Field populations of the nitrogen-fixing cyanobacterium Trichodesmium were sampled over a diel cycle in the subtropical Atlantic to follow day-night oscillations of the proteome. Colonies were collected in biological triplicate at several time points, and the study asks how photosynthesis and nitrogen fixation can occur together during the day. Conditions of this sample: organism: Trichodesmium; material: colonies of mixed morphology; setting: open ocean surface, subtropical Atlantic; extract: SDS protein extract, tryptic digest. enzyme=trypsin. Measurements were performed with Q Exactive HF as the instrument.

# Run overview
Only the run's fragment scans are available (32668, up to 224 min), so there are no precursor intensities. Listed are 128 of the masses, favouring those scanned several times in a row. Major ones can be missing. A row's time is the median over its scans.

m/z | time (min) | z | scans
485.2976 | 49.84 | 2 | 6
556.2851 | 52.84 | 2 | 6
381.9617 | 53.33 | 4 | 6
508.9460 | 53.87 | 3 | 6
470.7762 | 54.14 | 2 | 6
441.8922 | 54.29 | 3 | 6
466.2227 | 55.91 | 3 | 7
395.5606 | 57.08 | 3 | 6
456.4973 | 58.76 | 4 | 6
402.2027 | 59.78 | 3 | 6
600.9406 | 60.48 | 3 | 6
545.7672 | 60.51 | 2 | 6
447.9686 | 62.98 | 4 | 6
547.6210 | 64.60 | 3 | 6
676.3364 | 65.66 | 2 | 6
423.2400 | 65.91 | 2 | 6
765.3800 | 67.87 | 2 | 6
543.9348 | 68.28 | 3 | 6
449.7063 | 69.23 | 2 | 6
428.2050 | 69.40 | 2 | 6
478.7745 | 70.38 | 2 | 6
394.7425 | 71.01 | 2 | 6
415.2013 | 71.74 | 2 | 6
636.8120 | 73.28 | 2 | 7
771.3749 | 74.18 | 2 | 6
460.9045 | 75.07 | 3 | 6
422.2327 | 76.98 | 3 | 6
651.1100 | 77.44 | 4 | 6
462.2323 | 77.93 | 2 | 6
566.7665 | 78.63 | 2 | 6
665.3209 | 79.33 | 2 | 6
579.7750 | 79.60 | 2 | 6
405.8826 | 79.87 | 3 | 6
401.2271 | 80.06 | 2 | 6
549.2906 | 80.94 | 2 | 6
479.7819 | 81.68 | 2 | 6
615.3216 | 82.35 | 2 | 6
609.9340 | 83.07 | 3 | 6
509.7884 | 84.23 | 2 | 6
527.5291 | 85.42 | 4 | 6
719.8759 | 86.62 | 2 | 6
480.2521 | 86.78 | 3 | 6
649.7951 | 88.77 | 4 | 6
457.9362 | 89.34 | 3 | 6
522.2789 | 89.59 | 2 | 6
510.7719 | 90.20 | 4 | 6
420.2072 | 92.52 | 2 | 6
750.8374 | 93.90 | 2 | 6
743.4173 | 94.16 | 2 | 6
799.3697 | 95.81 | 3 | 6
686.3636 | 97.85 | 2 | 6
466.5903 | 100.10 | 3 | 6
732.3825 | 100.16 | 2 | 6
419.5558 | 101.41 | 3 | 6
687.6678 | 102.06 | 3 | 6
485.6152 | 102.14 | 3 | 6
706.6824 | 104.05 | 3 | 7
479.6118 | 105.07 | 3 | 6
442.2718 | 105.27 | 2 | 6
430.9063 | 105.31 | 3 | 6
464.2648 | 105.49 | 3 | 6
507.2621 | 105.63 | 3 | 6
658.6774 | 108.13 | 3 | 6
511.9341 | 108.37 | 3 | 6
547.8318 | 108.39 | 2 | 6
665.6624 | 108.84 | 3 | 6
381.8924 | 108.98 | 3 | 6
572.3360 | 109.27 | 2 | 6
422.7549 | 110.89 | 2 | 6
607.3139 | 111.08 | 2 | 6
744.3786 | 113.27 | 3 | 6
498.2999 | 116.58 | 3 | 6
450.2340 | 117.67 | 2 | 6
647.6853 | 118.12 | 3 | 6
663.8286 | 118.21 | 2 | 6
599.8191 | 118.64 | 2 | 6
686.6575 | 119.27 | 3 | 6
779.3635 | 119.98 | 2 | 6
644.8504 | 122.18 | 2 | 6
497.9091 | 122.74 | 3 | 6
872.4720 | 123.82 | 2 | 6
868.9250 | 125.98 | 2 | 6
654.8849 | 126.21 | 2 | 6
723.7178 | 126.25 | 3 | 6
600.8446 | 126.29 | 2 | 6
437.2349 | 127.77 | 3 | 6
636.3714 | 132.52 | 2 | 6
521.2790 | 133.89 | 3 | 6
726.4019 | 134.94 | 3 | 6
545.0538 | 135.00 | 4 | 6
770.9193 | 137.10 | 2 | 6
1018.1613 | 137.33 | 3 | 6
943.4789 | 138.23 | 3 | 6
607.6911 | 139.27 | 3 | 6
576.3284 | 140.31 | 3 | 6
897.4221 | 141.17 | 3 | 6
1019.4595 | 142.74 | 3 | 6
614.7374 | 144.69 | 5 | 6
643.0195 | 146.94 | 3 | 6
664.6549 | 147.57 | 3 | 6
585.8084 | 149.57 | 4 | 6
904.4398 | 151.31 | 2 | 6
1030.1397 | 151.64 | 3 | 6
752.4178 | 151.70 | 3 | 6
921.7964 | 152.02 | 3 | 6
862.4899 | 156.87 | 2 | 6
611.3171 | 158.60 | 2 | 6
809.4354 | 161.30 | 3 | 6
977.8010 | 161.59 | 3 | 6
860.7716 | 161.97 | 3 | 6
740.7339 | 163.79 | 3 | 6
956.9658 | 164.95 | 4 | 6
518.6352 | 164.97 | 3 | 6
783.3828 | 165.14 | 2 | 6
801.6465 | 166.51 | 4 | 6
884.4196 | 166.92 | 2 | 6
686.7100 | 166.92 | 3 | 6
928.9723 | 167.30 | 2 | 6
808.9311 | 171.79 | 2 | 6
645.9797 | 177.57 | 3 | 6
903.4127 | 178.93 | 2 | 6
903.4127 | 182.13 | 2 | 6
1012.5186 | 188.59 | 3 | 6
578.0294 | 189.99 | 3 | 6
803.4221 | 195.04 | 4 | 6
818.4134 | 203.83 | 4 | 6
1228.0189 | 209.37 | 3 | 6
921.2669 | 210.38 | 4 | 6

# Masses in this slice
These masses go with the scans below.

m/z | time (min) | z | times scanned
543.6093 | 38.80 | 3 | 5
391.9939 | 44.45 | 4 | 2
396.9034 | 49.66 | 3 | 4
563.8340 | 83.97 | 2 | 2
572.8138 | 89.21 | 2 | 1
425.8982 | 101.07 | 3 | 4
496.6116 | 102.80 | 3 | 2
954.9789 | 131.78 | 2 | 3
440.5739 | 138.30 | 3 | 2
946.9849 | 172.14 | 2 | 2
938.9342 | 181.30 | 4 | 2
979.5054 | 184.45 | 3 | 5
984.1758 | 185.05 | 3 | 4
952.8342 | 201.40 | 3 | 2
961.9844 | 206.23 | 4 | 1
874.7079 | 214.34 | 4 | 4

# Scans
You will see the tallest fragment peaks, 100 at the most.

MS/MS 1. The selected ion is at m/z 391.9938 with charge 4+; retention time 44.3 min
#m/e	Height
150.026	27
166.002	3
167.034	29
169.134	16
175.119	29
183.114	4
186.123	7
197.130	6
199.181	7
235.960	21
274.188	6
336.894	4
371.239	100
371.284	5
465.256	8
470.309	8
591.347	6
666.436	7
Best match: KASKELNKPVVPVR
Chance of being right: 90%
Labelled peaks:
y3: 371.239
y1: 175.119
PV-CO internal: 169.134
y4: 470.309
y3²⁺: 186.123
y6: 666.436
PV internal: 197.130
y2: 274.188
b2-NH3: 183.114

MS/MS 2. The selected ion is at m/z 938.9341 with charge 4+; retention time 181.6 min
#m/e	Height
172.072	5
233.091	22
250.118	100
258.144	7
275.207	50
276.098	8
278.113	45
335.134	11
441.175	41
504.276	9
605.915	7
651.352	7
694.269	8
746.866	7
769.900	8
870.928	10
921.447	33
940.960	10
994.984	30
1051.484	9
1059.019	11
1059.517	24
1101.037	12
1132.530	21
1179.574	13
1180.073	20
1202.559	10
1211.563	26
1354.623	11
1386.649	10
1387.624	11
Best match: NYYNGVTGVDTFGTM(ox)QFTSDFQERDIVFGGDKK
Chance of being right: 90%
Labelled peaks:
a2: 250.118
y2: 275.207
b2: 278.113
b3: 441.175
y16²⁺: 921.447
y17²⁺: 994.984
y21²⁺: 1211.563
y18²⁺ iso1: 1059.517
y19²⁺: 1132.530
y21-CH4SO²⁺ iso1: 1180.073
y21-CH4SO²⁺: 1179.574
YNG internal: 335.134
y18²⁺: 1059.019
y15²⁺: 870.928
y21-H2O²⁺: 1202.559
y5: 504.276
y13²⁺: 769.900
M(ox)Q internal: 276.098
GVT internal: 258.144
NG internal: 172.072

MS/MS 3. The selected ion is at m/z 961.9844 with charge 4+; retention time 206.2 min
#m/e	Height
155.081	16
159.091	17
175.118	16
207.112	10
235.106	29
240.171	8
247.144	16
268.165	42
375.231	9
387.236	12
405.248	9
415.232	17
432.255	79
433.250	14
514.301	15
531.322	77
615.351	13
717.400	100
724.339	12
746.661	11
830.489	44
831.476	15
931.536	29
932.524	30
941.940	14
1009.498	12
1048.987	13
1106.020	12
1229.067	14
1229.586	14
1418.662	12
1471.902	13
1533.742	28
Best match: YAINDFIAITPGLFVITNPNHDEDNETLWVGSLR
Chance of being right: 90%
Labelled peaks:
y6: 717.400
y4: 432.255
y5: 531.322
y7: 830.489
PGL internal: 268.165
b2: 235.106
y8: 931.536
y13: 1533.742
immonium W: 159.091
y4-NH3: 415.232
PG internal: 155.081
y1: 175.118
FV internal: 247.144
y5-NH3: 514.301
y18²⁺: 1048.987
b6: 724.339
a2: 207.112
y3: 375.231

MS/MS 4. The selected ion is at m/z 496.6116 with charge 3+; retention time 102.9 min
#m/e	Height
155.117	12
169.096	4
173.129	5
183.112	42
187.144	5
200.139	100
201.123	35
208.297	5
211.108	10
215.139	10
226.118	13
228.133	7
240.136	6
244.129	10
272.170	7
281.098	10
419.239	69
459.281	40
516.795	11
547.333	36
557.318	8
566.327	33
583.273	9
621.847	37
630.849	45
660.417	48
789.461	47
Best match: NLEVDKEIKPRF
Chance of being right: 99%
Labelled peaks:
a2: 200.139
y3: 419.239
y5: 660.417
y6: 789.461
y10²⁺: 630.849
y7²⁺: 459.281
y10-H2O²⁺: 621.847
y4: 547.333
y9²⁺: 566.327
y8²⁺: 516.795
b2-NH3: 211.108
DK internal: 244.129
y9-H2O²⁺: 557.318
b2: 228.133

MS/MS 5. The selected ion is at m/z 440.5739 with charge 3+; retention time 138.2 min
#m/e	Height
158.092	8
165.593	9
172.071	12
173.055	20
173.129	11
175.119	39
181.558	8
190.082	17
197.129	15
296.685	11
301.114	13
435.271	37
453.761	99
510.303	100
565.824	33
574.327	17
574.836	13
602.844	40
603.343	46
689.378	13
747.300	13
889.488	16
Best match: NGEITVREFVR
Chance of being right: 85%
Also possible: none of these - 15%
Labelled peaks:
y8²⁺: 510.303
y7²⁺: 453.761
y1: 175.119
y9-H2O²⁺: 565.824
y7-NH3: 889.488
b3: 301.114
y5-NH3: 689.378
b2: 172.071
y1-NH3: 158.092

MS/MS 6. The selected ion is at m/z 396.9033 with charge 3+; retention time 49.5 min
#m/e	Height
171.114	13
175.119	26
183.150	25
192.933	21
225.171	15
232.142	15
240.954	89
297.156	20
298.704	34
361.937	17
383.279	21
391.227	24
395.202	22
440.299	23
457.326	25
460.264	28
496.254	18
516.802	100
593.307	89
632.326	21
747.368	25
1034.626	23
Best match: RLLGRPTYGR
Chance of being right: 99%
Labelled peaks:
y9²⁺: 516.802
y5: 593.307
b5²⁺: 298.704
y8²⁺: 460.264
y1: 175.119
p-NH3³⁺: 391.227
b4: 440.299
y3: 395.202
b3: 383.279
y5²⁺: 297.156
y4: 496.254
y2: 232.142
LG internal: 171.114

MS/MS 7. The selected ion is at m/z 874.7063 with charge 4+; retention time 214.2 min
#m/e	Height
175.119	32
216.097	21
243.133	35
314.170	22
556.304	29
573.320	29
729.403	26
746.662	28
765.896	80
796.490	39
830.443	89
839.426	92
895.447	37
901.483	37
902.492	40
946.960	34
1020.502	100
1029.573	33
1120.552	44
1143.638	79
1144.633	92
Best match: IKLELAQFAELEAFSQFASDLDKATQNQLAR
Chance of being right: 90%
Labelled peaks:
y18²⁺: 1020.502
b10 iso1: 1144.633
y15²⁺: 839.426
y7: 830.443
y14²⁺: 765.896
b10: 1143.638
y20²⁺: 1120.552
y8 iso1: 902.492
b7: 796.490
y8: 901.483
LE internal: 243.133
y17²⁺: 946.960
y9: 1029.573
y1: 175.119
y6: 729.403
ELA internal: 314.170
SQ internal: 216.097

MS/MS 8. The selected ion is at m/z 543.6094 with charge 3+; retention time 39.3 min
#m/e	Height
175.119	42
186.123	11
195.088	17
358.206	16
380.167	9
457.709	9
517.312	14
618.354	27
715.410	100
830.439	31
Best match: HGGGAFSGKDPTKVDR
Chance of being right: 90%
Labelled peaks:
y6: 715.410
y1: 175.119
y7: 830.439
y5: 618.354
b2: 195.088
y6²⁺: 358.206
y4: 517.312
GK internal: 186.123
b5: 380.167
b10²⁺: 457.709

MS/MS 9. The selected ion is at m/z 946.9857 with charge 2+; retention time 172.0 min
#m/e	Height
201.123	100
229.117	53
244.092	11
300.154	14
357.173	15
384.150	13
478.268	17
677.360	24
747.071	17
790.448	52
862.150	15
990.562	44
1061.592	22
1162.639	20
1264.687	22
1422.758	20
Best match: DIAGDGTTTATVLAQSMIK
Chance of being right: 99%
Labelled peaks:
a2: 201.123
b2: 229.117
y7: 790.448
y9: 990.562
y6: 677.360
y10: 1061.592
y11: 1162.639
y4: 478.268
b4: 357.173
b3: 300.154
AGD internal: 244.092

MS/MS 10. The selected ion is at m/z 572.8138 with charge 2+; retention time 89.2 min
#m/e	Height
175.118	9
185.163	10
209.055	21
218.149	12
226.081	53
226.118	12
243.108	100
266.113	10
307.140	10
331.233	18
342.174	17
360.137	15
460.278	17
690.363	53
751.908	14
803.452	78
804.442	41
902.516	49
Best match: no confident match

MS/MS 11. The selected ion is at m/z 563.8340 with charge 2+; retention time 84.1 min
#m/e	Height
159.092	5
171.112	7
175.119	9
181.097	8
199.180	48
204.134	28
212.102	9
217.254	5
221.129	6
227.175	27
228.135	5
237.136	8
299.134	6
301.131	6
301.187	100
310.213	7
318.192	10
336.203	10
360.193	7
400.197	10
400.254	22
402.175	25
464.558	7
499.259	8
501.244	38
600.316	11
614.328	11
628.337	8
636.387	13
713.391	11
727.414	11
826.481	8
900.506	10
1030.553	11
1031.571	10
Best match: ILTYHVVPGK
Chance of being right: 99%
Labelled peaks:
y3: 301.187
a2: 199.180
TYHV internal: 501.244
y2: 204.134
b2: 227.175
TYH internal: 402.175
y4: 400.254
y6: 636.387
b6: 727.414
HVV internal: 336.203
YHV internal: 400.197
HV internal: 237.136
b7: 826.481
b3-H2O: 310.213
YH internal: 301.131

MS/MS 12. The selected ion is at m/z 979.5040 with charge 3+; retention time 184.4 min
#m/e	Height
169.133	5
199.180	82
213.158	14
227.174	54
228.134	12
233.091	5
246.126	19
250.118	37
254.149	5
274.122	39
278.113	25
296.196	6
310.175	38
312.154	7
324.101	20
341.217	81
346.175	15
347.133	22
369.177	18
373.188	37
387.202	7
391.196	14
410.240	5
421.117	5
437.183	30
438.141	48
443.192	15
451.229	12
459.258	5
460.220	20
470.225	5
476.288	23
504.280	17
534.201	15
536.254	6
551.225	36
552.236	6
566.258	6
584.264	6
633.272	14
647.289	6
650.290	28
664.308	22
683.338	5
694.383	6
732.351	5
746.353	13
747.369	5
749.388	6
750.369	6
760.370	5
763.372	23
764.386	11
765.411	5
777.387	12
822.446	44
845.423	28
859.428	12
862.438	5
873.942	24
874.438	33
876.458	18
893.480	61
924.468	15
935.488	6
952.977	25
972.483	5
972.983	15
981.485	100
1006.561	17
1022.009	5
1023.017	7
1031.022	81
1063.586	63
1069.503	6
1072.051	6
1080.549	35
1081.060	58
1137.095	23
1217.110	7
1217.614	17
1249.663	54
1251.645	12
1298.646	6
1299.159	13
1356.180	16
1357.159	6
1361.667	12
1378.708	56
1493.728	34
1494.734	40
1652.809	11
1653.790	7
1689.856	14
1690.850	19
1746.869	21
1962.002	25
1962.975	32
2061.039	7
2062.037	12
Best match: LINYC(cam)LVVGGTGPVDEWGIAGAREVYK
Chance of being right: 99%
Labelled peaks:
y19²⁺: 981.485
a2: 199.180
b3: 341.217
y20²⁺: 1031.022
y10: 1063.586
y8: 893.480
y21²⁺ iso1: 1081.060
y12: 1378.708
y11: 1249.663
b2: 227.174
NYC(cam) internal: 438.141
y7: 822.446
y13 iso1: 1494.734
C(cam)L internal: 274.122
y2: 310.175
NY-CO internal: 250.118
C(cam)LV internal: 373.188
INYC(cam) internal: 551.225
y21²⁺: 1080.549
y13: 1493.728
y16²⁺ iso1: 874.438
YC(cam)L internal: 437.183
y15²⁺: 845.423
NY internal: 278.113
y18²⁺: 952.977
y16²⁺: 873.942
a4: 476.288
y22²⁺: 1137.095
b5: 664.308
y16: 1746.869
YC(cam) internal: 324.101
C(cam)L-CO internal: 246.126
y15 iso1: 1690.850
GPVD internal: 369.177
b7: 876.458
y23²⁺ iso1: 1217.614
y9: 1006.561
b4: 504.280
y19-NH3²⁺: 972.983
y17²⁺: 924.468
y15: 1689.856
INY internal: 391.196
LV internal: 213.158
y24²⁺ iso1: 1299.159
IN internal: 228.134
b6: 777.387
b7-NH3: 859.428
y12-NH3: 1361.667
y20 iso1: 2062.037
y20: 2061.039
PVD internal: 312.154
y23²⁺: 1217.110
b5-NH3: 647.289
YC(cam)LV internal: 536.254
y5: 694.383
y21-NH3²⁺: 1072.051
y24²⁺: 1298.646
b6-NH3: 760.370
y13²⁺: 747.369
y6: 765.411
y19-H2O²⁺: 972.483
y20-H2O²⁺: 1022.009
GPV internal: 254.149

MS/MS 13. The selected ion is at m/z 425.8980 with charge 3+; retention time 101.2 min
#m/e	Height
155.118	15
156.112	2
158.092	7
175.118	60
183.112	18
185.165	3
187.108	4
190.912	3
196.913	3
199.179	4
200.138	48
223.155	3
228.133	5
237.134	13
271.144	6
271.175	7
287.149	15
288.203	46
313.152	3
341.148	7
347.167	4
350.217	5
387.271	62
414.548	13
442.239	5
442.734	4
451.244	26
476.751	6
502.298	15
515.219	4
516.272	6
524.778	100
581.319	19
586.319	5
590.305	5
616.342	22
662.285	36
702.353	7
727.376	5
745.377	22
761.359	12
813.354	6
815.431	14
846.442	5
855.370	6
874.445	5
Best match: NLFREGGDVIR
Chance of being right: 99%
Labelled peaks:
y9²⁺: 524.778
y3: 387.271
y1: 175.118
a2: 200.138
y2: 288.203
y8²⁺: 451.244
y6: 616.342
y7: 745.377
y10²⁺: 581.319
y4: 502.298
y1-NH3: 158.092
y2-NH3: 271.175
y9-NH3²⁺: 516.272
y8-H2O²⁺: 442.239
b2: 228.133
y7-H2O: 727.376
y8-NH3²⁺: 442.734

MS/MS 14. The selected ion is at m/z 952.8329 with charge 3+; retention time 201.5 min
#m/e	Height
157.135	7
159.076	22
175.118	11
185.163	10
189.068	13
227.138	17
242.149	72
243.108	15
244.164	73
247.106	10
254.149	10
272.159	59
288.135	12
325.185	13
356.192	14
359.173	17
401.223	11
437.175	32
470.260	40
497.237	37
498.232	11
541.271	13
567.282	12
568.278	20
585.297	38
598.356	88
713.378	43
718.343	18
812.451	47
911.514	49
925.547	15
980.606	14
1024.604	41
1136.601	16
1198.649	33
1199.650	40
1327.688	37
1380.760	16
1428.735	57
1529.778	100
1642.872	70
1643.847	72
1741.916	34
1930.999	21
Best match: SALQNAASIAGMVLTTEC(cam)IIVDKPEPK
Chance of being right: 99%
Labelled peaks:
b16: 1529.778
y5: 598.356
y2: 244.164
LQ internal: 242.149
y14: 1642.872
b3: 272.159
b15: 1428.735
y7: 812.451
y6: 713.378
y4: 470.260
y10 iso1: 1199.650
b6: 585.297
b14: 1327.688
b5-NH3: 497.237
y15: 1741.916
y10: 1198.649
b2: 159.076
b6-NH3: 568.278
y2-NH3: 227.138
AGMV internal: 359.173
y21²⁺: 1136.601
y8: 925.547
QN internal: 243.108
LQN internal: 356.192
GM internal: 189.068
GMV internal: 288.135
b6-H2O: 567.282
GMVL internal: 401.223
b3-H2O: 254.149

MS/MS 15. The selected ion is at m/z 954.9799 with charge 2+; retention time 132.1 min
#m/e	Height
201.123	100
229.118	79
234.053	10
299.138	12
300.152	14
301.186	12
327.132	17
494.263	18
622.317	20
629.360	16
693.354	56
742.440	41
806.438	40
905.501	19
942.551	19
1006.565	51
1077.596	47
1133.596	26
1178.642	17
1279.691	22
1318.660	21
Relative to scan 9, the neutral mass is about 15.99 Da heavier. Shared peaks include scan 9's b2 and b3. Moved by the same mass: that scan's y4 to 494.263, y6 to 693.354, y7 to 806.438, y9 to 1006.565, y10 to 1077.596.
Best match: DIAGDGTTTATVLAQSM(ox)IK
Chance of being right: 99%
Labelled peaks:
a2: 201.123
b2: 229.118
y6: 693.354
y9: 1006.565
y10: 1077.596
y7-CH4SO: 742.440
y7: 806.438
y12: 1279.691
y5: 622.317
y8: 905.501
y4: 494.263
y11: 1178.642
y6-CH4SO: 629.360
b3: 300.152

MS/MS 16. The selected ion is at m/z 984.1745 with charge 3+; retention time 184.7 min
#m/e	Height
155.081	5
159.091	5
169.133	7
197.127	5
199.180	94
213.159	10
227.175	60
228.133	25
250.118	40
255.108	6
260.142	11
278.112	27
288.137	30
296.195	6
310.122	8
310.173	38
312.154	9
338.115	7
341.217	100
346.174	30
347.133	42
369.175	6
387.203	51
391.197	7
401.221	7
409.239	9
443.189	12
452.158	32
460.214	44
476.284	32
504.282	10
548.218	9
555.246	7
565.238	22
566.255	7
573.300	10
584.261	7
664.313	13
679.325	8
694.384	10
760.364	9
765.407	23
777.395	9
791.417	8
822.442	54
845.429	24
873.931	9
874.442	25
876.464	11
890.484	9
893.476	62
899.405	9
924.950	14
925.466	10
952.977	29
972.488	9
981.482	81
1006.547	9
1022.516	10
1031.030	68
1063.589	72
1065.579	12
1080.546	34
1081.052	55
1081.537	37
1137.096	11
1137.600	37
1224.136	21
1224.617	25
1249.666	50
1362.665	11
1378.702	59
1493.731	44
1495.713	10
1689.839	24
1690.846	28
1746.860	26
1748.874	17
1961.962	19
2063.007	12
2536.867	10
Compared with scan 12, the neutral mass is about 14.01 Da heavier. The peaks in common include that scan's y15²⁺, y16, y16²⁺, y18²⁺, y19²⁺, y20²⁺, y21²⁺ and y22²⁺. Shifted by that mass, divided by the ion's charge: scan 12's b6 to 791.417, b7 to 890.484, y23²⁺ to 1224.136.
Best match: LINYC(pam)LVVGGTGPVDEWGIAGAREVYK
Chance of being right: 90%
Labelled peaks:
b3: 341.217
a2: 199.180
y19²⁺: 981.482
y10: 1063.589
y20²⁺: 1031.030
y8: 893.476
b2: 227.175
y12: 1378.702
y21²⁺ iso1: 1081.052
y7: 822.442
C(pam)LV internal: 387.203
y11: 1249.666
y13: 1493.731
NY-CO internal: 250.118
y2: 310.173
y21²⁺: 1080.546
NYC(pam) internal: 452.158
a4: 476.284
C(pam)L internal: 288.137
y18²⁺: 952.977
y15 iso1: 1690.846
NY internal: 278.112
y16: 1746.860
IN internal: 228.133
y15²⁺: 845.429
y15: 1689.839
y6: 765.407
INYC(pam) internal: 565.238
y23²⁺: 1224.136
y19: 1961.962
C(pam)L-CO internal: 260.142
y25²⁺: 1362.665
y8-NH3: 876.464
y22²⁺: 1137.096
y5: 694.384
y20-NH3²⁺: 1022.516
LV internal: 213.159
b4: 504.282
y3: 409.239
y19-H2O²⁺: 972.488
y16²⁺: 873.931
PVD internal: 312.154
b7: 890.484
y9: 1006.547
b6: 791.417
YC(pam)-CO internal: 310.122
YC(pam) internal: 338.115
INY internal: 391.197
PV-CO internal: 169.133
GPVD internal: 369.175
immonium W: 159.091
PV internal: 197.127
GP internal: 155.081

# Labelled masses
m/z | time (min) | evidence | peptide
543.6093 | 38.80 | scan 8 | HGGGAFSGKDPTKVDR
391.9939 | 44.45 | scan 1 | KASKELNKPVVPVR
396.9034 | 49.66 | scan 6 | RLLGRPTYGR
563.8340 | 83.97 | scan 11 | ILTYHVVPGK
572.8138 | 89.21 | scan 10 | unassigned
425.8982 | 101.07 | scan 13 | NLFREGGDVIR
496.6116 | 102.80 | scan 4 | NLEVDKEIKPRF
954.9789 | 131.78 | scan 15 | DIAGDGTTTATVLAQSM(ox)IK
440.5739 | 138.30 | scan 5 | NGEITVREFVR
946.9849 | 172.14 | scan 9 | DIAGDGTTTATVLAQSMIK
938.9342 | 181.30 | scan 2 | NYYNGVTGVDTFGTM(ox)QFTSDFQERDIVFGGDKK
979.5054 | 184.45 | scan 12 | LINYC(cam)LVVGGTGPVDEWGIAGAREVYK
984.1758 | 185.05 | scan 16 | LINYC(pam)LVVGGTGPVDEWGIAGAREVYK
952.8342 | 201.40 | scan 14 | SALQNAASIAGMVLTTEC(cam)IIVDKPEPK
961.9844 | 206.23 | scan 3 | YAINDFIAITPGLFVITNPNHDEDNETLWVGSLR
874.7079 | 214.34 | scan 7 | IKLELAQFAELEAFSQFASDLDKATQNQLAR